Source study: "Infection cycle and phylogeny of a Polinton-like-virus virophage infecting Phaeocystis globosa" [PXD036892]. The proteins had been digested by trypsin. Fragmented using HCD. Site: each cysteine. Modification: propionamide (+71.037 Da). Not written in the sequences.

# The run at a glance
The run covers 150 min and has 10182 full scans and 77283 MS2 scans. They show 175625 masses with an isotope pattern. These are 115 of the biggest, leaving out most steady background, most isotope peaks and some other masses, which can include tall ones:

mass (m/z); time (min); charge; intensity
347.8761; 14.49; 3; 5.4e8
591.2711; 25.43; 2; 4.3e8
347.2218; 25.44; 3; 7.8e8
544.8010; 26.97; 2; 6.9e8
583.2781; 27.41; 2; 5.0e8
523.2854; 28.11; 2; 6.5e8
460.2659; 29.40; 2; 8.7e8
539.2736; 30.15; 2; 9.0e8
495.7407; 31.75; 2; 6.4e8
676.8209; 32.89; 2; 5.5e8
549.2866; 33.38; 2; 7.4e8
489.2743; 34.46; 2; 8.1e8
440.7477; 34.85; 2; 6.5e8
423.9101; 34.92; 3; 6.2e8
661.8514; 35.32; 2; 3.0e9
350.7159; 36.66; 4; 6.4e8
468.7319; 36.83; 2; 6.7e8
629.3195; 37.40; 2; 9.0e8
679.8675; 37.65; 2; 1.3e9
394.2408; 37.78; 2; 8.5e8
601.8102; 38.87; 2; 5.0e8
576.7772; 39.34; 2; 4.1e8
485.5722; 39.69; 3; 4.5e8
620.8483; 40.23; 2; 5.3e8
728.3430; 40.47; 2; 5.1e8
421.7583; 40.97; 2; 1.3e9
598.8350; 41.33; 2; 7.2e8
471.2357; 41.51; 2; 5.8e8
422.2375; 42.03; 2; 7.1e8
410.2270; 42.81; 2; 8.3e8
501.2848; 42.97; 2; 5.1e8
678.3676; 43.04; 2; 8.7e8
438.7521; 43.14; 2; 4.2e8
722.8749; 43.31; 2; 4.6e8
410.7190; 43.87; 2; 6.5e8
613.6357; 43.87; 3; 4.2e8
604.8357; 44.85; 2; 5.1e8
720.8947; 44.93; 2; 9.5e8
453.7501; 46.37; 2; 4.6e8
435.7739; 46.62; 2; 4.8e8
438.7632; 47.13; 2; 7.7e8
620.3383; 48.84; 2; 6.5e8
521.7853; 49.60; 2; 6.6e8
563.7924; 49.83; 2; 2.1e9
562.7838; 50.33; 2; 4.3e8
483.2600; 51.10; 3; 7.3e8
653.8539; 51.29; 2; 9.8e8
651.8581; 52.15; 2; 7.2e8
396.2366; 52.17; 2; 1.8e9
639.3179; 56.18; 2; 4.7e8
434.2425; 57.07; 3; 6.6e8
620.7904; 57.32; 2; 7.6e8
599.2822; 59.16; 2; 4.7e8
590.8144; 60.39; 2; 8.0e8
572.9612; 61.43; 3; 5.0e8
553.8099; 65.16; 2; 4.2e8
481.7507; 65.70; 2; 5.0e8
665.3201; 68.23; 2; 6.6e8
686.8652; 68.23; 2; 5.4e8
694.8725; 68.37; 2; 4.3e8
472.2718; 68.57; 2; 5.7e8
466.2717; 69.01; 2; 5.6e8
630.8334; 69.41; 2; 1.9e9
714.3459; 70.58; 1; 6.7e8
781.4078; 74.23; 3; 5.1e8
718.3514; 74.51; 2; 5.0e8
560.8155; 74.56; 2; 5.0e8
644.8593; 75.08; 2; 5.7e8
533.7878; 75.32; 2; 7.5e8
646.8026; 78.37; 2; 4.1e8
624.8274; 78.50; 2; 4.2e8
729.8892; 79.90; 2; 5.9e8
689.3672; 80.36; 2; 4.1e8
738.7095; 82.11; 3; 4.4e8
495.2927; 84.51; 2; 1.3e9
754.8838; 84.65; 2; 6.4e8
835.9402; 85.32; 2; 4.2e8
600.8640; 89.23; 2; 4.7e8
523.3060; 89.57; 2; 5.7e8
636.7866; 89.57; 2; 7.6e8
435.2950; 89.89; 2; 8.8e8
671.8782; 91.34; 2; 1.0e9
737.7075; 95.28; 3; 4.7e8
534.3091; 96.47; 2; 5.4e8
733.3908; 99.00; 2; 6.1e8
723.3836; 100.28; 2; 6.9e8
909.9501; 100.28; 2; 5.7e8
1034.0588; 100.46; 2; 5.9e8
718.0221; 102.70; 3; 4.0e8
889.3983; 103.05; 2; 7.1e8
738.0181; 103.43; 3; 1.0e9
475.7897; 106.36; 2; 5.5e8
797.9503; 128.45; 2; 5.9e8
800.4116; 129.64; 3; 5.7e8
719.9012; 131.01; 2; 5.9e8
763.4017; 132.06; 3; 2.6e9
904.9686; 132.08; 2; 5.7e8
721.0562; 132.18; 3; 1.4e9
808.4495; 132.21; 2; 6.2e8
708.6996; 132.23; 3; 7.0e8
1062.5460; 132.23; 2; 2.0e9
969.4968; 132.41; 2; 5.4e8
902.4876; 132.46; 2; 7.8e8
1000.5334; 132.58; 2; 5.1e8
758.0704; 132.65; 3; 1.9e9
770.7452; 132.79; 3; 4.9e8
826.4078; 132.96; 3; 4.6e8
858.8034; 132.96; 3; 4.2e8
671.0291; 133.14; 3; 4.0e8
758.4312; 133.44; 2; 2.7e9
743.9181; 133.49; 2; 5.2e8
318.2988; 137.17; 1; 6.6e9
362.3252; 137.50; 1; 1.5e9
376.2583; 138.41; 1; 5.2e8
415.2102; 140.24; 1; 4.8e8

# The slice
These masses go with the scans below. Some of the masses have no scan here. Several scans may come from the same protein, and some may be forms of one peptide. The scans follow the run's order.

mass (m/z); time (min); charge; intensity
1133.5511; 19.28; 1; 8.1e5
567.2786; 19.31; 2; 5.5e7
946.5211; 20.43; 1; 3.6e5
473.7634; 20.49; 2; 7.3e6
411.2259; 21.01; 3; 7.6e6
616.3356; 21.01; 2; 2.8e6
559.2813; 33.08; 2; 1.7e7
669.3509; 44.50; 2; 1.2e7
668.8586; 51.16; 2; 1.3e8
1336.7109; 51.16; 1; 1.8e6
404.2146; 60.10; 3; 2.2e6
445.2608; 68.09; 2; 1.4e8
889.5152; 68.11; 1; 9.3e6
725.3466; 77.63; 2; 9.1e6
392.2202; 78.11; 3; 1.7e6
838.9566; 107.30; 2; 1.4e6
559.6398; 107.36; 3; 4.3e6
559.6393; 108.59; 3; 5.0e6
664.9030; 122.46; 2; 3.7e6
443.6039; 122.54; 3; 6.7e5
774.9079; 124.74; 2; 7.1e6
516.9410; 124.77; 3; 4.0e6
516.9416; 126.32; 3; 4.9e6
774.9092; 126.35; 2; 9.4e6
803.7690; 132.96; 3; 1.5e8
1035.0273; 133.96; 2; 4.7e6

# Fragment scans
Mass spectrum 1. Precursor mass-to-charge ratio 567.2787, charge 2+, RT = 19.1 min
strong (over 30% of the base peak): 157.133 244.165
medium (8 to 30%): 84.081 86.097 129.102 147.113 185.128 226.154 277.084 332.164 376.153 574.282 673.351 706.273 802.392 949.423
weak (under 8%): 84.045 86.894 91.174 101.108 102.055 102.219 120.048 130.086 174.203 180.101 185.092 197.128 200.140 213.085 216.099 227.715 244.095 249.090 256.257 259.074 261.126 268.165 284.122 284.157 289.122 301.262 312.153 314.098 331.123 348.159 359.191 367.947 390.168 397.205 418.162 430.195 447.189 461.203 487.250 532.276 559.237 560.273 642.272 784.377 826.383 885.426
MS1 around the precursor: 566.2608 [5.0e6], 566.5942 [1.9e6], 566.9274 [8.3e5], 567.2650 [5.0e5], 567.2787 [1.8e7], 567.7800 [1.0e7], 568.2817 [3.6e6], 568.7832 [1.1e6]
Rank 1: ALM[+15.9949]EVSQDPK (prob. 99%)
From: ABC transporter domain-containing protein (PANT1444_LOCUS2850, A0A7S0E200, Phaeocystis antarctica)
Fragment annotation: 244.165 = y2 | 157.133 = a2 | 86.097 = immonium L/I | 574.282 = y5 | 802.392 = y7 | 185.128 = b2 | 673.351 = y6 | 277.084 = internal-M[+15.9949]E | 129.102 = y1-H2O | 376.153 = internal-M[+15.9949]EV | 949.423 = y8 | 147.113 = y1 | 84.081 = immonium K-NH3 | 226.154 = y2-H2O | 332.164 = b3 | 885.426 = y8-CH4SO | 461.203 = b4 | 249.090 = internal-M[+15.9949]E-CO | 331.123 = internal-SQD | 259.074 = internal-M[+15.9949]E-H2O | 532.276 = a5 | 359.191 = y3 | 784.377 = y7-H2O | 487.250 = y4 | 560.273 = b5 | 268.165 = b3-CH4SO | 261.126 = internal-LM[+15.9949] | 213.085 = internal-DP | 390.168 = internal-LM[+15.9949]E | 397.205 = b4-CH4SO | 84.045 = immonium E-H2O | 102.055 = immonium E | 130.086 = y1-NH3 | 430.195 = internal-VSQD | 101.108 = immonium K | 244.095 = internal-QD | 216.099 = internal-SQ | 185.092 = internal-DP-CO

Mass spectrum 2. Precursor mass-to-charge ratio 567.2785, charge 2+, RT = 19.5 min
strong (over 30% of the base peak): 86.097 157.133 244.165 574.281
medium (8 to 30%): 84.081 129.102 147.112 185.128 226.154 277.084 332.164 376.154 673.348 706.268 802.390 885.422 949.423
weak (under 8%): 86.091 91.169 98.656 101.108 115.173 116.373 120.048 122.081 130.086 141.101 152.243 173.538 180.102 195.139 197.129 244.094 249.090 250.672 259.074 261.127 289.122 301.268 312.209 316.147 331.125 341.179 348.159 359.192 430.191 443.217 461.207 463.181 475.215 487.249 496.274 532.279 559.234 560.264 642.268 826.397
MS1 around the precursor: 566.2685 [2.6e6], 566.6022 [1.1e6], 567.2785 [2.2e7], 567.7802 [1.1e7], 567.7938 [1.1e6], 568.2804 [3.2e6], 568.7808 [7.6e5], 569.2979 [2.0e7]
Same precursor as scan 1 and at about the same time. Recurring here: scan 1's y1, y2, y3, y4, y5, y6, y7 and y8.
Rank 1: ALM[+15.9949]EVSQDPK (prob. 99%)
From: ABC transporter domain-containing protein (PANT1444_LOCUS2850, A0A7S0E200, Phaeocystis antarctica)
Fragment annotation: 244.165 = y2 | 157.133 = a2 | 86.097 = immonium L/I | 574.281 = y5 | 185.128 = b2 | 802.390 = y7 | 673.348 = y6 | 277.084 = internal-M[+15.9949]E | 129.102 = y1-H2O | 376.154 = internal-M[+15.9949]EV | 226.154 = y2-H2O | 147.112 = y1 | 332.164 = b3 | 84.081 = immonium K-NH3 | 949.423 = y8 | 885.422 = y8-CH4SO | 461.207 = b4 | 331.125 = internal-SQD | 259.074 = internal-M[+15.9949]E-H2O | 359.192 = y3 | 249.090 = internal-M[+15.9949]E-CO | 430.191 = internal-VSQD | 261.127 = internal-LM[+15.9949] | 475.215 = y8++ | 496.274 = b5-CH4SO | 130.086 = y1-NH3 | 341.179 = y3-H2O | 487.249 = y4 | 463.181 = internal-M[+15.9949]EVS | 443.217 = y8-CH4SO++ | 101.108 = immonium K | 316.147 = internal-EVS

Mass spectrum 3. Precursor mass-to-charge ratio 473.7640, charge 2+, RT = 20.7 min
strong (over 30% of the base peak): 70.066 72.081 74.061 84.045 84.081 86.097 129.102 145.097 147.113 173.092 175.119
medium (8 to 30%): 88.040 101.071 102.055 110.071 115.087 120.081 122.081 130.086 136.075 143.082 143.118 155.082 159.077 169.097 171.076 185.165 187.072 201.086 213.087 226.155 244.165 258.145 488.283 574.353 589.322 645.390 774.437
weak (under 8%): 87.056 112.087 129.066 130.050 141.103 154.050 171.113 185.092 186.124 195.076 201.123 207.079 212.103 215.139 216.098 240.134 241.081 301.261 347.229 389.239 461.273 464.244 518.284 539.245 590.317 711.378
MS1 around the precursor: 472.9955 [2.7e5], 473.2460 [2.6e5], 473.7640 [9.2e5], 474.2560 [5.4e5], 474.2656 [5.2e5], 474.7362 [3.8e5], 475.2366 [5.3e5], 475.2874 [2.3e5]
Rank 1: TAEALNTVK (prob. 99%)
From: ABC transporter domain-containing protein (PANT1444_LOCUS2850, A0A7S0E200, Phaeocystis antarctica)
Fragment annotation: 145.097 = a2 | 86.097 = immonium L/I | 72.081 = immonium V | 129.102 = y1-H2O | 173.092 = b2 | 84.081 = immonium K-NH3 | 84.045 = immonium E-H2O | 147.113 = y1 | 74.061 = a1 | 102.055 = immonium E | 130.086 = y1-NH3 | 774.437 = y7 | 645.390 = y6 | 574.353 = y5 | 155.082 = b2-H2O | 347.229 = y3 | 461.273 = y4 | 87.056 = immonium N

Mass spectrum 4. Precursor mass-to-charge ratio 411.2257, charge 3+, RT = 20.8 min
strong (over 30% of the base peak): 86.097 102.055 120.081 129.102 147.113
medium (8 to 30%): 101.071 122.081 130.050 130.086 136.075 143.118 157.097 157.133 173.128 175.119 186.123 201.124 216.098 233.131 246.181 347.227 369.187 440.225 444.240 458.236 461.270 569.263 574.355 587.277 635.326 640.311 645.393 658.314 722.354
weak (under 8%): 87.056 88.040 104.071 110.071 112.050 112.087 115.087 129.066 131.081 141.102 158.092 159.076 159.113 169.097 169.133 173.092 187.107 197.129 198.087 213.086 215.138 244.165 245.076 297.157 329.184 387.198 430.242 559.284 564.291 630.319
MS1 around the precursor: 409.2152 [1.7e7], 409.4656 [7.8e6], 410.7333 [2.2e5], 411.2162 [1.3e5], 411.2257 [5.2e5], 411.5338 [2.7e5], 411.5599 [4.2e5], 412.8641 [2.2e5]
Relative to scan 3, this peptide measures about 285.14 Da heavier. Shared peaks include scan 3's y1, y3, y4, y5 and y6. Shifted by that mass: that scan's b2 to 458.236 (b4 here).
Rank 1: ERTAEALNTVK (prob. 99%)
From: ABC transporter domain-containing protein (PANT1444_LOCUS2850, A0A7S0E200, Phaeocystis antarctica)
Fragment annotation: 86.097 = immonium L/I | 129.102 = y1-H2O | 102.055 = a1 | 147.113 = y1 | 587.277 = b5 | 461.270 = y4 | 658.314 = b6 | 440.225 = b4-H2O | 458.236 = b4 | 574.355 = y5 | 130.086 = y1-NH3 | 645.393 = y6 | 246.181 = y2 | 216.098 = internal-NT | 347.227 = y3 | 369.187 = b3-H2O | 569.263 = b5-H2O | 201.124 = internal-TV | 444.240 = y4-NH3 | 173.128 = internal-TV-CO | 387.198 = b3 | 198.087 = internal-NT-H2O | 87.056 = immonium N | 559.284 = a5 | 430.242 = a4 | 173.092 = internal-TA | 329.184 = internal-LNT | 630.319 = a6 | 112.087 = immonium R-NH3

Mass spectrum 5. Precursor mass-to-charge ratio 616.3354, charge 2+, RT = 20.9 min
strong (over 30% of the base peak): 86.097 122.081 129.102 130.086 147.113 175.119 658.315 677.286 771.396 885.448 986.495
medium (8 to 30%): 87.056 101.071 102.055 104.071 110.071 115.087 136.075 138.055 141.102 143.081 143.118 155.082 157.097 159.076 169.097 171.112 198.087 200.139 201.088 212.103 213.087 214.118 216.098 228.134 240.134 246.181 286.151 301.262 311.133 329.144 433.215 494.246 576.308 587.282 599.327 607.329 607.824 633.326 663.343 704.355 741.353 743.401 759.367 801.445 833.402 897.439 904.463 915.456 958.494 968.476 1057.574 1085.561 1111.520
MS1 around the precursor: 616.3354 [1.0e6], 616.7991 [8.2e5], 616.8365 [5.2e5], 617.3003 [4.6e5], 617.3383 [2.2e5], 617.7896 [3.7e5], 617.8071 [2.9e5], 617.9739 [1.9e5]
The same neutral mass as scan 4, in a different charge state and at about the same time. The peaks in common include scan 4's b5, b6, y1 and y2.
Rank 1: ERTAEALNTVK (prob. 98%)
From: ABC transporter domain-containing protein (PANT1444_LOCUS2850, A0A7S0E200, Phaeocystis antarctica)
Fragment annotation: 86.097 = immonium L/I | 129.102 = y1-H2O | 147.113 = y1 | 771.396 = b7 | 130.086 = y1-NH3 | 986.495 = b9 | 885.448 = b8 | 658.315 = b6 | 607.824 = p-NH3++ | 968.476 = b9-H2O | 1085.561 = b10 | 246.181 = y2 | 607.329 = p-H2O++ | 958.494 = a9 | 587.282 = b5 | 102.055 = a1 | 87.056 = immonium N | 286.151 = b2 | 743.401 = a7

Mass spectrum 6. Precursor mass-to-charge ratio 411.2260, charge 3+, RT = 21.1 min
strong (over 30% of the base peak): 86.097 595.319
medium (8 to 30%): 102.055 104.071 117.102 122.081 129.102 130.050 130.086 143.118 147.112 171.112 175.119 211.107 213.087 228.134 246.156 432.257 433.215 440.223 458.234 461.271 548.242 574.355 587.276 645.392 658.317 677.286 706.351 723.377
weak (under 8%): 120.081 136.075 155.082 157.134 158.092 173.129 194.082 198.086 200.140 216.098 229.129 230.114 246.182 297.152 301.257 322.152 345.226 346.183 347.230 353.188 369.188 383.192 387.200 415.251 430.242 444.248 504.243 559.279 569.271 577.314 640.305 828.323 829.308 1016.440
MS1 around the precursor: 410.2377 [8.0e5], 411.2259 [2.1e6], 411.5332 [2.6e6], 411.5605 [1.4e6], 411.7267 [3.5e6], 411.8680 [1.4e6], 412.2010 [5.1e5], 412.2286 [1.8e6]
The same neutral mass as scan 5, in a different charge state and at about the same time. The peaks in common include scan 5's b5, b6, y1 and y2.
Rank 1: ERTAEALNTVK (prob. 99%)
From: ABC transporter domain-containing protein (PANT1444_LOCUS2850, A0A7S0E200, Phaeocystis antarctica)
Fragment annotation: 86.097 = immonium L/I | 102.055 = a1 | 129.102 = y1-H2O | 461.271 = y4 | 587.276 = b5 | 658.317 = b6 | 458.234 = b4 | 574.355 = y5 | 147.112 = y1 | 645.392 = y6 | 440.223 = b4-H2O | 130.086 = y1-NH3 | 246.182 = y2 | 444.248 = y4-NH3 | 369.188 = b3-H2O | 640.305 = b6-H2O | 347.230 = y3 | 559.279 = a5 | 387.200 = b3 | 569.271 = b5-H2O | 430.242 = a4

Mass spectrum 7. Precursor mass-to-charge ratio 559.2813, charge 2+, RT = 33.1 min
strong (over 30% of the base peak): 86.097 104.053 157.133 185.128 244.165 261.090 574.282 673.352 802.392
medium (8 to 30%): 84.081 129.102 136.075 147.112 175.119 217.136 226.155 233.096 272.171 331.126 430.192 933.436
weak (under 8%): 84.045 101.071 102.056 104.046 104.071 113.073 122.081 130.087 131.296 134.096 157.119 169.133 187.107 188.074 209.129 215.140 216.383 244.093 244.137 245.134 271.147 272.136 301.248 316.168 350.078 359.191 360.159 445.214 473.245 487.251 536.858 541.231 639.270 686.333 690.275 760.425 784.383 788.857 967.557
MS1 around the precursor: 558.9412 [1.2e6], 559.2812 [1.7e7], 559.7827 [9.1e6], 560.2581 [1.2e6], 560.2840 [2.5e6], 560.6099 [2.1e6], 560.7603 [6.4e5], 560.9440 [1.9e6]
Against scan 2, the neutral mass is about 15.99 Da lighter. Shared peaks include that scan's b2, y1, y2, y3, y4, y5, y6 and y7. Moved by the same mass: that scan's b3 to 316.168, b4 to 445.214, y8 to 933.436.
Rank 1: ALMEVSQDPK (prob. 99%)
From: ABC transporter domain-containing protein (PANT1444_LOCUS2850, A0A7S0E200, Phaeocystis antarctica)
Fragment annotation: 244.165 = y2 | 157.133 = a2 | 86.097 = immonium L/I | 185.128 = b2 | 104.053 = immonium M | 673.352 = y6 | 261.090 = internal-ME | 574.282 = y5 | 802.392 = y7 | 933.436 = y8 | 129.102 = y1-H2O | 233.096 = internal-ME-CO | 84.081 = immonium K-NH3 | 147.112 = y1 | 226.155 = y2-H2O | 331.126 = internal-SQD | 217.136 = internal-LM-CO | 430.192 = internal-VSQD | 445.214 = b4 | 316.168 = b3 | 360.159 = internal-MEV | 784.383 = y7-H2O | 359.191 = y3 | 244.093 = internal-QD | 101.071 = immonium Q | 245.134 = internal-LM | 187.107 = internal-VS | 84.045 = immonium E-H2O | 102.056 = immonium E | 130.087 = y1-NH3 | 473.245 = internal-LMEV | 487.251 = y4

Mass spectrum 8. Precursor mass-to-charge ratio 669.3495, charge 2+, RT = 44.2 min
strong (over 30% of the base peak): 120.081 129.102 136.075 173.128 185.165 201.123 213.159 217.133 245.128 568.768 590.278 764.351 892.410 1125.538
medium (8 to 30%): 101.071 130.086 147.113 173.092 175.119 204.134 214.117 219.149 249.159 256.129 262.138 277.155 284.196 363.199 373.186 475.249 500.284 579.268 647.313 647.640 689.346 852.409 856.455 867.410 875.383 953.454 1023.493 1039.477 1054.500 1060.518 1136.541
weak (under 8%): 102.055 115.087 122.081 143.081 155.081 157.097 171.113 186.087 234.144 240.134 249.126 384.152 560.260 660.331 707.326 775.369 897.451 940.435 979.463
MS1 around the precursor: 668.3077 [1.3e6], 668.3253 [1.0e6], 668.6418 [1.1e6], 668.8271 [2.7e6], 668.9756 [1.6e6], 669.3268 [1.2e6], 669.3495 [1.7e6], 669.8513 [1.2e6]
Rank 1: LVATTYVN[+0.9840]NVDK (prob. 98%)
From: ABC transporter domain-containing protein (PANT1444_LOCUS2850, A0A7S0E200, Phaeocystis antarctica)
Fragment annotation: 185.165 = a2 | 213.159 = b2 | 136.075 = immonium Y | 129.102 = y1-H2O | 590.278 = y5 | 1125.538 = y10 | 147.113 = y1 | 689.346 = y6 | 475.249 = y4 | 852.409 = y7 | 130.086 = y1-NH3 | 953.454 = y8 | 1054.500 = y9 | 262.138 = y2 | 284.196 = b3

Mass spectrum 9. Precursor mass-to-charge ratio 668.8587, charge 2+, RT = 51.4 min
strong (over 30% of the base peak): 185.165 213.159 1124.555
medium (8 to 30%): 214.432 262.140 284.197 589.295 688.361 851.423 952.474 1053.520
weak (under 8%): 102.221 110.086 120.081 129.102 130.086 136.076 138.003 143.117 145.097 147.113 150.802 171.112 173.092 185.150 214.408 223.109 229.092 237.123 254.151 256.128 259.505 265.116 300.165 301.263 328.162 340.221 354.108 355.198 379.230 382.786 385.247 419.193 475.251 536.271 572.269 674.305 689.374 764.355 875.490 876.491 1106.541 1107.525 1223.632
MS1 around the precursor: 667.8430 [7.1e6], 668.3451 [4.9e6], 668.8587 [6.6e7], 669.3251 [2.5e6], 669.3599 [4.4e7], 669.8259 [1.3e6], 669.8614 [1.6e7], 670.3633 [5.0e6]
Compared with scan 8, the neutral mass is about 0.98 Da lighter. The peaks in common include that scan's b2, b3, y1, y2 and y4. Shifted by that mass: scan 8's y5 to 589.295, y6 to 688.361, y7 to 851.423, y8 to 952.474, y9 to 1053.520.
Rank 1: LVATTYVNNVDK (prob. 99%)
From: ABC transporter domain-containing protein (PANT1444_LOCUS2850, A0A7S0E200, Phaeocystis antarctica)
Fragment annotation: 185.165 = a2 | 213.159 = b2 | 1124.555 = y10 | 851.423 = y7 | 589.295 = y5 | 952.474 = y8 | 688.361 = y6 | 1053.520 = y9 | 262.140 = y2 | 284.197 = b3 | 475.251 = y4 | 328.162 = internal-VNN | 173.092 = internal-AT | 129.102 = y1-H2O | 572.269 = y5-NH3 | 147.113 = y1 | 1106.541 = y10-H2O | 130.086 = y1-NH3 | 171.112 = internal-VA | 136.076 = immonium Y | 1107.525 = y10-NH3 | 229.092 = internal-NN | 237.123 = internal-TY-CO | 265.116 = internal-TY | 1223.632 = y11 | 145.097 = internal-AT-CO | 143.117 = internal-VA-CO | 385.247 = b4

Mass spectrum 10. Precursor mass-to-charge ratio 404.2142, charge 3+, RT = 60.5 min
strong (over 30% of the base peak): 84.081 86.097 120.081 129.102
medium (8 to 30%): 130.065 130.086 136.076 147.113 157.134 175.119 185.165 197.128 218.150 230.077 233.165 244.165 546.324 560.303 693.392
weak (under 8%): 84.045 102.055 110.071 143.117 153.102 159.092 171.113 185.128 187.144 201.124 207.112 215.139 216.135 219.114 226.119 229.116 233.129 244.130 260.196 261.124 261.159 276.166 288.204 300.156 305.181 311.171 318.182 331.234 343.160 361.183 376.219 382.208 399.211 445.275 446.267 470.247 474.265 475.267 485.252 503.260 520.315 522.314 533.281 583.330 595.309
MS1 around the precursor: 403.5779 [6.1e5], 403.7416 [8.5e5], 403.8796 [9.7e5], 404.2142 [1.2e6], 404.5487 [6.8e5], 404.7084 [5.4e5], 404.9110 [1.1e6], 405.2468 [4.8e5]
Rank 1: TNEM[+15.9949]VVPYLK selected as M+1 (prob. 25%); alternatively GFKVTWDAASK selected as M+1 (prob. 10%); alternatively anything else (prob. 65%)
Different peptides fit this precursor.
From: ABC transporter domain-containing protein (PANT1444_LOCUS2850, A0A7S0E200, Phaeocystis antarctica), if the peptide is right
Fragment annotation for the first candidate: 86.097 = immonium L/I | 129.102 = y1-H2O | 84.081 = immonium K-NH3 | 147.113 = y1 | 136.076 = immonium Y | 130.086 = y1-NH3 | 84.045 = immonium E-H2O | 102.055 = immonium E | 520.315 = y4 | 260.196 = y2

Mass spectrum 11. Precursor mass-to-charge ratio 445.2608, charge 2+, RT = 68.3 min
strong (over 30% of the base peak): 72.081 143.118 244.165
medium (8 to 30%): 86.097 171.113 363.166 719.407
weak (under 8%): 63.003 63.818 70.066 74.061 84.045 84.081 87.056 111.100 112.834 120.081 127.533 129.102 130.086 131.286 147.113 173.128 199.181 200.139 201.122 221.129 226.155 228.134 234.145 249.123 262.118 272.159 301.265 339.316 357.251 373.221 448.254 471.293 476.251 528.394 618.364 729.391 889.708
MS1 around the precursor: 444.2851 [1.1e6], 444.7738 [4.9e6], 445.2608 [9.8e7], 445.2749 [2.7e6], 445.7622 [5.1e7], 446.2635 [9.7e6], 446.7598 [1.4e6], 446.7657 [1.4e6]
Rank 1: AVTFNLPK (prob. 99%)
From: ABC transporter domain-containing protein (PANT1444_LOCUS2850, A0A7S0E200, Phaeocystis antarctica)
Fragment annotation: 143.118 = a2 | 72.081 = immonium V | 244.165 = y2 | 171.113 = b2 | 363.166 = internal-TFN | 719.407 = y6 | 86.097 = immonium L/I | 221.129 = internal-TF-CO | 87.056 = immonium N | 249.123 = internal-TF | 471.293 = y4 | 618.364 = y5 | 70.066 = immonium P | 147.113 = y1 | 226.155 = y2-H2O | 74.061 = immonium T | 357.251 = y3 | 129.102 = y1-H2O | 120.081 = immonium F | 200.139 = internal-NL-CO | 173.128 = internal-VT-CO | 476.251 = internal-TFNL | 228.134 = internal-NL | 84.081 = immonium K-NH3 | 262.118 = internal-FN | 272.159 = b3 | 130.086 = y1-NH3 | 201.122 = internal-VT

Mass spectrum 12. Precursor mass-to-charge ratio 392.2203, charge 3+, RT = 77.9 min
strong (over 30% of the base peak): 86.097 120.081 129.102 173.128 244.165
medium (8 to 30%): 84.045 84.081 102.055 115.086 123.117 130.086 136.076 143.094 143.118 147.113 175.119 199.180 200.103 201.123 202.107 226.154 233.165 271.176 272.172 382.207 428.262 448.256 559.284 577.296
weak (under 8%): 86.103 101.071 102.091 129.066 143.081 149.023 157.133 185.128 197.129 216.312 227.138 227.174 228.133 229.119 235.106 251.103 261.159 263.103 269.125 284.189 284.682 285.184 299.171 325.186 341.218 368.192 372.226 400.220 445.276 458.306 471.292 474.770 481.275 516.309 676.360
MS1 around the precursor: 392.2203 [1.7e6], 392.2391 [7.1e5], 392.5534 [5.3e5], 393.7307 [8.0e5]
Rank 1: SIAAGVVEGFPK (prob. 99%)
From: ABC transporter domain-containing protein (PANT1444_LOCUS2850, A0A7S0E200, Phaeocystis antarctica)
Fragment annotation: 86.097 = immonium L/I | 244.165 = y2 | 120.081 = immonium F | 173.128 = a2 | 129.102 = y1-H2O | 84.081 = immonium K-NH3 | 577.296 = y5 | 147.113 = y1 | 382.207 = b5-H2O | 201.123 = b2 | 448.256 = y4 | 84.045 = immonium E-H2O | 130.086 = y1-NH3 | 102.055 = immonium E | 226.154 = y2-H2O | 115.086 = internal-AA-CO | 200.103 = internal-AAG | 559.284 = y5-H2O | 676.360 = y6 | 143.081 = internal-AA | 299.171 = internal-AAGV | 400.220 = b5 | 325.186 = b4-H2O | 227.138 = y2-NH3 | 229.119 = internal-VE | 157.133 = internal-IA-CO | 228.133 = internal-AGV | 481.275 = b6-H2O | 372.226 = a5 | 101.071 = internal-AG-CO | 185.128 = internal-IA | 129.066 = internal-AG

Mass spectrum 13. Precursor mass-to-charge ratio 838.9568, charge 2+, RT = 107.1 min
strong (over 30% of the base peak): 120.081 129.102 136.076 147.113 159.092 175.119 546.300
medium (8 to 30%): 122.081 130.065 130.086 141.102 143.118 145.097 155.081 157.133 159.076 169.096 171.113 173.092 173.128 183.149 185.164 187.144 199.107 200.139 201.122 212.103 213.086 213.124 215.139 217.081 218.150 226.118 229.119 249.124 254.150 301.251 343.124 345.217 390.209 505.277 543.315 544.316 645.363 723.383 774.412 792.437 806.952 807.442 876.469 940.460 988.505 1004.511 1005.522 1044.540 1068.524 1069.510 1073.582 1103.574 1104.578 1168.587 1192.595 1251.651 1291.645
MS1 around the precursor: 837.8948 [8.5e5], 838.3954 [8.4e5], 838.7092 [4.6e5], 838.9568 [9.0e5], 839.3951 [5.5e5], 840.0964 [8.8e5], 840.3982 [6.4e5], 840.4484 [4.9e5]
Rank 1: KVAAM[+31.9898]AAVVDLATWAK (prob. 40%); alternatively anything else (prob. 60%)
From: ABC transporter domain-containing protein (PANT1444_LOCUS2850, A0A7S0E200, Phaeocystis antarctica), if the peptide is right
Fragment annotation: 129.102 = y1-H2O | 159.092 = immonium W | 147.113 = y1 | 201.122 = y2-NH3 | 130.086 = y1-NH3 | 218.150 = y2 | 505.277 = y4 | 1073.582 = y10 | 988.505 = b10 | 200.139 = y2-H2O | 774.412 = b8

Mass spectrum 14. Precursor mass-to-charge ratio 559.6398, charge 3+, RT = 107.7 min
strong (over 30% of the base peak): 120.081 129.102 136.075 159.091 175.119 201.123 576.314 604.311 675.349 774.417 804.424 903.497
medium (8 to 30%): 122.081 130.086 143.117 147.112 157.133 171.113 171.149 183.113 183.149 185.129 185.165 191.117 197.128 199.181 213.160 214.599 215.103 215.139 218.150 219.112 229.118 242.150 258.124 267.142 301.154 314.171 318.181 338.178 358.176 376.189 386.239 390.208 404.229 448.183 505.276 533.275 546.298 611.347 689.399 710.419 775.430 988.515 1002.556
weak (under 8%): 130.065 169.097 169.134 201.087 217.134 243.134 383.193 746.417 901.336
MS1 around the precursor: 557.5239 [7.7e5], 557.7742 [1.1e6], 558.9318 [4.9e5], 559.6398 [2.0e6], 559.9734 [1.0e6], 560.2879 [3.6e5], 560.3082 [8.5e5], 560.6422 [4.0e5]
Rank 1: KVAAM[+31.9898]AAVVDLATWAK (prob. 55%); alternatively anything else (prob. 45%)
From: ABC transporter domain-containing protein (PANT1444_LOCUS2850, A0A7S0E200, Phaeocystis antarctica), if the peptide is right
Fragment annotation: 804.424 = y7 | 675.349 = b7 | 576.314 = y5 | 129.102 = y1-H2O | 604.311 = b6 | 774.417 = b8 | 159.091 = immonium W | 201.123 = y2-NH3 | 903.497 = y8 | 147.112 = y1 | 689.399 = y6 | 505.276 = y4 | 229.118 = internal-DL | 404.229 = y3 | 218.150 = y2 | 988.515 = b10 | 533.275 = b5 | 157.133 = internal-LA-CO | 143.117 = internal-VA-CO | 130.086 = y1-NH3 | 242.150 = internal-VAA | 171.113 = internal-VA | 258.124 = internal-WA | 1002.556 = y9 | 267.142 = b5++ | 215.103 = internal-VD | 185.129 = internal-LA | 314.171 = internal-VVD | 338.178 = b7++ | 746.417 = a8

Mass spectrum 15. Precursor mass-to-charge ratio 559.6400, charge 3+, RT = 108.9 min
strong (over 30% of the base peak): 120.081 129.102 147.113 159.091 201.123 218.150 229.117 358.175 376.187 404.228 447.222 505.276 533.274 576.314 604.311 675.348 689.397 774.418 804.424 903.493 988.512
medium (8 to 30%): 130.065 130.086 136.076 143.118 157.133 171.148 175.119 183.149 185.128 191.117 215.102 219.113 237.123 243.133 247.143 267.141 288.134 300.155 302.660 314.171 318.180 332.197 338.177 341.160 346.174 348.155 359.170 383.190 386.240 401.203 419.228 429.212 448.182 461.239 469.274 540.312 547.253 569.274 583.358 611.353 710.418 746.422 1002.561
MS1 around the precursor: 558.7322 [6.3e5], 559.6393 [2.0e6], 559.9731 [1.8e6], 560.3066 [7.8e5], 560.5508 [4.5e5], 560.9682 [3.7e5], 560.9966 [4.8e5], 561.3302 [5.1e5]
Rank 1: KVAAM[+31.9898]AAVVDLATWAK (prob. 80%); alternatively anything else (prob. 20%)
From: ABC transporter domain-containing protein (PANT1444_LOCUS2850, A0A7S0E200, Phaeocystis antarctica), if the peptide is right
Fragment annotation: 804.424 = y7 | 604.311 = b6 | 576.314 = y5 | 675.348 = b7 | 774.418 = b8 | 505.276 = y4 | 903.493 = y8 | 689.397 = y6 | 404.228 = y3 | 129.102 = y1-H2O | 201.123 = y2-NH3 | 229.117 = internal-DL | 159.091 = immonium W | 988.512 = b10 | 218.150 = y2 | 533.274 = b5 | 147.113 = y1 | 314.171 = internal-VVD | 1002.561 = y9 | 215.102 = internal-VD | 338.177 = b7++ | 157.133 = internal-LA-CO | 185.128 = internal-LA | 302.660 = b6++ | 130.086 = y1-NH3 | 267.141 = b5++ | 300.155 = internal-DLA | 401.203 = internal-DLAT | 288.134 = internal-TW | 341.160 = internal-ATW-H2O | 746.422 = a8 | 359.170 = internal-ATW

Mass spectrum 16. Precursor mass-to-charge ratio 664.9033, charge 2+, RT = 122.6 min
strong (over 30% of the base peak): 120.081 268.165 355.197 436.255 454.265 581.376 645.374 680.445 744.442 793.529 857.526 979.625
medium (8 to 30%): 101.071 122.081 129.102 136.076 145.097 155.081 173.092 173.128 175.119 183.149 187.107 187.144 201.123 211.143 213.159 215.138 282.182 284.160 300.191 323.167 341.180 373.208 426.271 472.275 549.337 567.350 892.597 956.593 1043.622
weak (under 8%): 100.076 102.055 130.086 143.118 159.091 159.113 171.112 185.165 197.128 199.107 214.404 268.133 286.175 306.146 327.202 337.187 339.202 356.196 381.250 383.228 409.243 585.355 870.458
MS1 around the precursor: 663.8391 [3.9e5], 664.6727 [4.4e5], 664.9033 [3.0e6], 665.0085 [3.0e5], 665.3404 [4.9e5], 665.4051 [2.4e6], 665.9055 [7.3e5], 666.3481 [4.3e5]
Rank 1: ATLSVIVPILM[+15.9949]R (prob. 99%)
From: ABC transporter domain-containing protein (PANT1444_LOCUS2850, A0A7S0E200, Phaeocystis antarctica)
Fragment annotation: 793.529 = y7-CH4SO | 645.374 = y5 | 857.526 = y7 | 581.376 = y5-CH4SO | 744.442 = y6 | 680.445 = y6-CH4SO | 355.197 = b4-H2O | 268.165 = b3-H2O | 454.265 = b5-H2O | 979.625 = y9-CH4SO | 1043.622 = y9 | 892.597 = y8-CH4SO | 173.092 = b2 | 282.182 = internal-LSV-H2O | 175.119 = y1 | 956.593 = y8 | 155.081 = b2-H2O | 201.123 = internal-LS | 145.097 = a2 | 373.208 = b4 | 187.144 = internal-TL-CO | 215.138 = internal-TL | 300.191 = internal-LSV | 173.128 = internal-LS-CO | 213.159 = internal-VI | 183.149 = internal-PI-CO | 567.350 = b6-H2O | 472.275 = b5 | 211.143 = internal-PI | 187.107 = internal-SV | 286.175 = b3 | 159.113 = internal-SV-CO | 197.128 = internal-VP | 185.165 = internal-VI-CO | 585.355 = b6

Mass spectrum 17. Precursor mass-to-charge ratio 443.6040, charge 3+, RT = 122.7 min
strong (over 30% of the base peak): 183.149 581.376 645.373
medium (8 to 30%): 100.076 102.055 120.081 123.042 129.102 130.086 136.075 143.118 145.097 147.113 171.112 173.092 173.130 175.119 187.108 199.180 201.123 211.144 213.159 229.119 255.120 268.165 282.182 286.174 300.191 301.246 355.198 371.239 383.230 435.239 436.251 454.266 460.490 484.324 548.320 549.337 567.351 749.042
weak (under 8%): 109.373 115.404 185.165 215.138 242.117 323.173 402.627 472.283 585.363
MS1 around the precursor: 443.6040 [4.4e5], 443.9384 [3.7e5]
The same neutral mass as scan 16, in a different charge state and at about the same time. Recurring here: that scan's b2, b3, b5, b6, y1 and y5.
Rank 1: ATLSVIVPILM[+15.9949]R (prob. 99%)
From: ABC transporter domain-containing protein (PANT1444_LOCUS2850, A0A7S0E200, Phaeocystis antarctica)
Fragment annotation: 581.376 = y5-CH4SO | 645.373 = y5 | 371.239 = y3-CH4SO | 454.266 = b5-H2O | 435.239 = y3 | 282.182 = internal-LSV-H2O | 145.097 = a2 | 548.320 = y4 | 173.092 = b2 | 484.324 = y4-CH4SO | 355.198 = b4-H2O | 175.119 = y1 | 268.165 = b3-H2O | 300.191 = internal-LSV | 286.174 = b3 | 567.351 = b6-H2O | 585.363 = b6 | 472.283 = b5

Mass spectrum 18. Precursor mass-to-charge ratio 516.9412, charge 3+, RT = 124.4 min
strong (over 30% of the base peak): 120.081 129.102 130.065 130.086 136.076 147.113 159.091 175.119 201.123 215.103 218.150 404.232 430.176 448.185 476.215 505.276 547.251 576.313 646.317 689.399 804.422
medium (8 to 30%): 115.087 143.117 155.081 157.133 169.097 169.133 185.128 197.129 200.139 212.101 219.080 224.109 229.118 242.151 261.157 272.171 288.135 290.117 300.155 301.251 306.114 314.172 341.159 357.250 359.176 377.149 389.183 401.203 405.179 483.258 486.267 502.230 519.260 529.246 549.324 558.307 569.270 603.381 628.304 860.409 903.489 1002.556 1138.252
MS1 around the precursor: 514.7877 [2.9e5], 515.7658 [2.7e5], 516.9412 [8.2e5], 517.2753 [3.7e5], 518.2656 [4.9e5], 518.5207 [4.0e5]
Rank 1: VAAM[+31.9898]AAVVDLATWAK (prob. 90%)
From: ABC transporter domain-containing protein (PANT1444_LOCUS2850, A0A7S0E200, Phaeocystis antarctica)
Fragment annotation: 576.313 = y5 | 547.251 = b6 | 159.091 = immonium W | 129.102 = y1-H2O | 804.422 = y7 | 505.276 = y4 | 201.123 = y2-NH3 | 689.399 = y6 | 404.232 = y3 | 646.317 = b7 | 215.103 = internal-VD | 218.150 = y2 | 130.086 = y1-NH3 | 147.113 = y1 | 476.215 = b5 | 529.246 = b6-H2O | 377.149 = internal-AAM[+31.9898]A | 903.489 = y8 | 229.118 = internal-DL | 143.117 = a2 | 200.139 = y2-H2O | 401.203 = internal-DLAT | 185.128 = internal-LA | 519.260 = a6 | 558.307 = y5-H2O | 288.135 = internal-TW | 405.179 = b4 | 1002.556 = y9 | 157.133 = internal-LA-CO | 242.151 = b3 | 314.172 = internal-VVD | 628.304 = b7-H2O | 860.409 = b9 | 300.155 = internal-DLA

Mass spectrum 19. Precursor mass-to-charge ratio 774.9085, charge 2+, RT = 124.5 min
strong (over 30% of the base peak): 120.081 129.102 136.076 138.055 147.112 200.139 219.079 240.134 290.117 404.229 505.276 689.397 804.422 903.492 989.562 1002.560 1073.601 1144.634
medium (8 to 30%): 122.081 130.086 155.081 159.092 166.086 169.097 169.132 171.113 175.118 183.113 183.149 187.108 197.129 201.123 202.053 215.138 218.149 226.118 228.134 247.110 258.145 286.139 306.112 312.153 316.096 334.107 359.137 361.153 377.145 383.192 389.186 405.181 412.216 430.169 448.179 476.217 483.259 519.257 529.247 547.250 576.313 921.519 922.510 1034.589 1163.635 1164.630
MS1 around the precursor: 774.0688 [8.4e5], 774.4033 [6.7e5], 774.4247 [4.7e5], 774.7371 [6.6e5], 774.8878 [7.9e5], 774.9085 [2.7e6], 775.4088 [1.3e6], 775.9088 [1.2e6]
The same neutral mass as scan 18, in a different charge state and at about the same time. Recurring here: that scan's y2, y3, y4, y5, y6, y7, y8 and y9.
Rank 1: VAAM[+31.9898]AAVVDLATWAK (prob. 90%)
From: ABC transporter domain-containing protein (PANT1444_LOCUS2850, A0A7S0E200, Phaeocystis antarctica)
Fragment annotation: 903.492 = y8 | 1002.560 = y9 | 1073.601 = y10 | 1144.634 = y11 | 129.102 = y1-H2O | 804.422 = y7 | 505.276 = y4 | 147.112 = y1 | 404.229 = y3 | 200.139 = y2-H2O | 689.397 = y6 | 377.145 = internal-AAM[+31.9898]A | 576.313 = y5 | 306.112 = internal-AAM[+31.9898] | 547.250 = b6 | 218.149 = y2 | 159.092 = immonium W | 405.181 = b4 | 519.257 = a6 | 476.217 = b5 | 130.086 = y1-NH3 | 529.247 = b6-H2O | 201.123 = y2-NH3 | 171.113 = b2

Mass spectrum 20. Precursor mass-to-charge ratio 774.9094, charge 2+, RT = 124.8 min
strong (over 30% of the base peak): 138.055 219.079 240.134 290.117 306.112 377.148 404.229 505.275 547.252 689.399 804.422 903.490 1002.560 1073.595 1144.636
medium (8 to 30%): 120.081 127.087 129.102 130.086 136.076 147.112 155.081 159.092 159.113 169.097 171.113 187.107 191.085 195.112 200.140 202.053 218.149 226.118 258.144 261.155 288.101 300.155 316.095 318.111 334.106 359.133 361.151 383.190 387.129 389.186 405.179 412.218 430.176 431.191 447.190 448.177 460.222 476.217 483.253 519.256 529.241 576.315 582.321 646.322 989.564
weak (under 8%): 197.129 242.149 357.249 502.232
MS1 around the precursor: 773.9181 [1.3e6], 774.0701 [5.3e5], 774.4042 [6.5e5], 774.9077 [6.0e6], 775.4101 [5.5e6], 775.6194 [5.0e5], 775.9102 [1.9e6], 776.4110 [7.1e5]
The same precursor as scan 19 and at about the same time. The peaks in common include scan 19's y4, y5, y6, y7, y8, y9, y10 and y11.
Rank 1: VAAM[+31.9898]AAVVDLATWAK (prob. 90%)
From: ABC transporter domain-containing protein (PANT1444_LOCUS2850, A0A7S0E200, Phaeocystis antarctica)
Fragment annotation: 903.490 = y8 | 1002.560 = y9 | 1073.595 = y10 | 1144.636 = y11 | 505.275 = y4 | 804.422 = y7 | 404.229 = y3 | 689.399 = y6 | 547.252 = b6 | 306.112 = internal-AAM[+31.9898] | 377.148 = internal-AAM[+31.9898]A | 218.149 = y2 | 129.102 = y1-H2O | 576.315 = y5 | 147.112 = y1 | 405.179 = b4 | 159.092 = immonium W | 529.241 = b6-H2O | 130.086 = y1-NH3 | 646.322 = b7 | 476.217 = b5 | 300.155 = internal-DLA | 519.256 = a6 | 200.140 = y2-H2O | 171.113 = b2 | 242.149 = b3

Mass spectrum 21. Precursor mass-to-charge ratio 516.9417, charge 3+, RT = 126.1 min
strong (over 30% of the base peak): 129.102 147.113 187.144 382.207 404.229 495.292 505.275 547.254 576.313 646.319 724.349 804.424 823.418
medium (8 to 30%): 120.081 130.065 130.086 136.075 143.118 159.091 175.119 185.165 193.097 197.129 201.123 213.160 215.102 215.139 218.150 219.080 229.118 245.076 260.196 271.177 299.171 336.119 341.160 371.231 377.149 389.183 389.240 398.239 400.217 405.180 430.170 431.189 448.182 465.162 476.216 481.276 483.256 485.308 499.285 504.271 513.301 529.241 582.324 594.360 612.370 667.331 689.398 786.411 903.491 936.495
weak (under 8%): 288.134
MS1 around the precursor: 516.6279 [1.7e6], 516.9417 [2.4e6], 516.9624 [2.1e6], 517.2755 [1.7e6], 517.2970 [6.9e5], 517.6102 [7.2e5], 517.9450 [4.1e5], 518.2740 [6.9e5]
Same neutral mass as scan 19, at another charge, but 2 min later. The peaks in common include that scan's y1, y2, y3, y4, y5, y6, y7 and y8.
Rank 1: VAAM[+31.9898]AAVVDLATWAK (prob. 85%); alternatively anything else (prob. 15%)
From: ABC transporter domain-containing protein (PANT1444_LOCUS2850, A0A7S0E200, Phaeocystis antarctica)
Fragment annotation: 576.313 = y5 | 547.254 = b6 | 804.424 = y7 | 505.275 = y4 | 147.113 = y1 | 129.102 = y1-H2O | 404.229 = y3 | 646.319 = b7 | 201.123 = y2-NH3 | 218.150 = y2 | 689.398 = y6 | 159.091 = immonium W | 529.241 = b6-H2O | 476.216 = b5 | 903.491 = y8 | 130.086 = y1-NH3 | 377.149 = internal-AAM[+31.9898]A | 405.180 = b4 | 143.118 = a2 | 786.411 = y7-H2O

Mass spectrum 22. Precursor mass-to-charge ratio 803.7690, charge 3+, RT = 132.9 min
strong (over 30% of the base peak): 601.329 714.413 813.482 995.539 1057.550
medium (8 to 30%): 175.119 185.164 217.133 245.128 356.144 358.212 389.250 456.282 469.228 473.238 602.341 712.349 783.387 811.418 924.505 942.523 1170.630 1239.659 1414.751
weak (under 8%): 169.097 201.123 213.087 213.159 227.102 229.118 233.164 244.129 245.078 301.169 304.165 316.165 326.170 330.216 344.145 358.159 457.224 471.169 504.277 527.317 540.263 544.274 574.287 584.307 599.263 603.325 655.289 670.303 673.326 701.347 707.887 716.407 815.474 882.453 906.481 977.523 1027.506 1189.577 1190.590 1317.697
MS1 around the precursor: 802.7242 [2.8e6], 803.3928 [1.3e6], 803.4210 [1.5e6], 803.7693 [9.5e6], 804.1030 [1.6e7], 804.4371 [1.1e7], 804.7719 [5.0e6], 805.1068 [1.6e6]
Rank 1: LVKDPEEIAPFAEEVLP[+15.9949]DLIR (prob. 35%); alternatively anything else (prob. 65%)
From: ABC transporter domain-containing protein (PANT1444_LOCUS2850, A0A7S0E200, Phaeocystis antarctica), if the peptide is right
Fragment annotation: 995.539 = b9 | 1170.630 = y10 | 1414.751 = y12 | 924.505 = b8 | 811.418 = b7 | 356.144 = internal-PEE | 1239.659 = b11 | 175.119 = y1 | 456.282 = b4 | 185.164 = a2 | 469.228 = internal-PEEI | 882.453 = b16-NH3++ | 1317.697 = y11 | 471.169 = internal-DPEE | 316.165 = internal-APF | 540.263 = internal-PEEIA | 358.159 = internal-EEV | 977.523 = y17++ | 213.159 = b2 | 707.887 = y12++ | 906.481 = b8-H2O

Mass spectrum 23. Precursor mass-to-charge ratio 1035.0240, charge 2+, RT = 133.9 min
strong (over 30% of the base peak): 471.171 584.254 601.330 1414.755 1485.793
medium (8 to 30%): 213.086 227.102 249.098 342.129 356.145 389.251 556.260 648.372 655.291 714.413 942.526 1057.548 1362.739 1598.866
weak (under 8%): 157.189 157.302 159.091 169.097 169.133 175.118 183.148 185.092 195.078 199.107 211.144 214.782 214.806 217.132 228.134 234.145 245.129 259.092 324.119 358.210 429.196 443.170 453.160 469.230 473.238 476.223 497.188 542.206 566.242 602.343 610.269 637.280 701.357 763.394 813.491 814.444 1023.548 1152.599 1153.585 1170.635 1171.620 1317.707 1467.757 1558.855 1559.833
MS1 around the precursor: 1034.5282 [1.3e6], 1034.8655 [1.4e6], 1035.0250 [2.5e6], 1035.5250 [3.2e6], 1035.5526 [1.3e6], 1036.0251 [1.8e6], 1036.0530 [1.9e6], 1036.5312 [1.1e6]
Rank 1: DPEEIAPFAEEVLP[+15.9949]DLIR (prob. 35%); alternatively anything else (prob. 65%)
From: ABC transporter domain-containing protein (PANT1444_LOCUS2850, A0A7S0E200, Phaeocystis antarctica), if the peptide is right
Fragment annotation: 1414.755 = y12 | 471.171 = b4 | 1485.793 = y13 | 584.254 = b5 | 655.291 = b6 | 342.129 = b3 | 356.145 = internal-PEE | 1598.866 = y14 | 227.102 = internal-PE | 556.260 = a5 | 213.086 = b2 | 1170.635 = y10 | 259.092 = internal-EE | 469.230 = internal-PEEI | 453.160 = b4-H2O | 185.092 = a2 | 245.129 = internal-PF | 324.119 = b3-H2O | 1317.707 = y11 | 175.118 = y1 | 637.280 = b6-H2O | 199.107 = internal-PE-CO | 217.132 = internal-PF-CO | 195.078 = b2-H2O | 169.097 = internal-AP | 429.196 = internal-AEEV | 566.242 = b5-H2O

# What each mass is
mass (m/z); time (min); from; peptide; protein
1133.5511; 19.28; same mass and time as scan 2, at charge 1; ALM[+15.9949]EVSQDPK; ABC transporter domain-containing protein (A0A7S0E200)
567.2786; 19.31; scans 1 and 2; ALM[+15.9949]EVSQDPK; ABC transporter domain-containing protein (A0A7S0E200)
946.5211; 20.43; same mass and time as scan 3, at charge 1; TAEALNTVK; ABC transporter domain-containing protein (A0A7S0E200)
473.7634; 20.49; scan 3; TAEALNTVK; ABC transporter domain-containing protein (A0A7S0E200)
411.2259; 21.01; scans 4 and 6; ERTAEALNTVK; ABC transporter domain-containing protein (A0A7S0E200)
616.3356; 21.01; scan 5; ERTAEALNTVK; ABC transporter domain-containing protein (A0A7S0E200)
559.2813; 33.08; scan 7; ALMEVSQDPK; ABC transporter domain-containing protein (A0A7S0E200)
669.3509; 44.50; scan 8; LVATTYVN[+0.9840]NVDK; ABC transporter domain-containing protein (A0A7S0E200)
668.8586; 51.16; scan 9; LVATTYVNNVDK; ABC transporter domain-containing protein (A0A7S0E200)
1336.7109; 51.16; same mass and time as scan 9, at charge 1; LVATTYVNNVDK; ABC transporter domain-containing protein (A0A7S0E200)
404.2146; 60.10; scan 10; TNEM[+15.9949]VVPYLK selected as M+1 (only a guess); ABC transporter domain-containing protein (A0A7S0E200), if the peptide is right
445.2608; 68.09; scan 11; AVTFNLPK; ABC transporter domain-containing protein (A0A7S0E200)
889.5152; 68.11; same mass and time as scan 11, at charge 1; AVTFNLPK; ABC transporter domain-containing protein (A0A7S0E200)
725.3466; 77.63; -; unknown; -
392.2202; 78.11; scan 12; SIAAGVVEGFPK; ABC transporter domain-containing protein (A0A7S0E200)
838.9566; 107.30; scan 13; KVAAM[+31.9898]AAVVDLATWAK (only a guess); ABC transporter domain-containing protein (A0A7S0E200), if the peptide is right
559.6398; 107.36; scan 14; KVAAM[+31.9898]AAVVDLATWAK (uncertain); ABC transporter domain-containing protein (A0A7S0E200), if the peptide is right
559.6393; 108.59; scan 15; KVAAM[+31.9898]AAVVDLATWAK (uncertain); ABC transporter domain-containing protein (A0A7S0E200), if the peptide is right
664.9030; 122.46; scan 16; ATLSVIVPILM[+15.9949]R; ABC transporter domain-containing protein (A0A7S0E200)
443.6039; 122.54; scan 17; ATLSVIVPILM[+15.9949]R; ABC transporter domain-containing protein (A0A7S0E200)
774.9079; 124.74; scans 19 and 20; VAAM[+31.9898]AAVVDLATWAK; ABC transporter domain-containing protein (A0A7S0E200)
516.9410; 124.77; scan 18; VAAM[+31.9898]AAVVDLATWAK; ABC transporter domain-containing protein (A0A7S0E200)
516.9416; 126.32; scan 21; VAAM[+31.9898]AAVVDLATWAK; ABC transporter domain-containing protein (A0A7S0E200)
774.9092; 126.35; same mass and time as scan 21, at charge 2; VAAM[+31.9898]AAVVDLATWAK; ABC transporter domain-containing protein (A0A7S0E200)
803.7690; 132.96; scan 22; LVKDPEEIAPFAEEVLP[+15.9949]DLIR (only a guess); ABC transporter domain-containing protein (A0A7S0E200), if the peptide is right
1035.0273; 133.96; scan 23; DPEEIAPFAEEVLP[+15.9949]DLIR (only a guess); ABC transporter domain-containing protein (A0A7S0E200), if the peptide is right

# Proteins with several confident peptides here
- Scans 1, 2, 3, 4, 5, 6, 7, 8, 9, 11, 12, 16, 17, 18, 19, 20 and 21: 8 peptides of ABC transporter domain-containing protein (PANT1444_LOCUS2850, A0A7S0E200, Phaeocystis antarctica). These scans cover residues 61-75, 160-167, 171-180, 228-251, 307-317 and 466-477 of its 566 residues. Scans 10, 13, 14, 15, 22 and 23 may belong here too.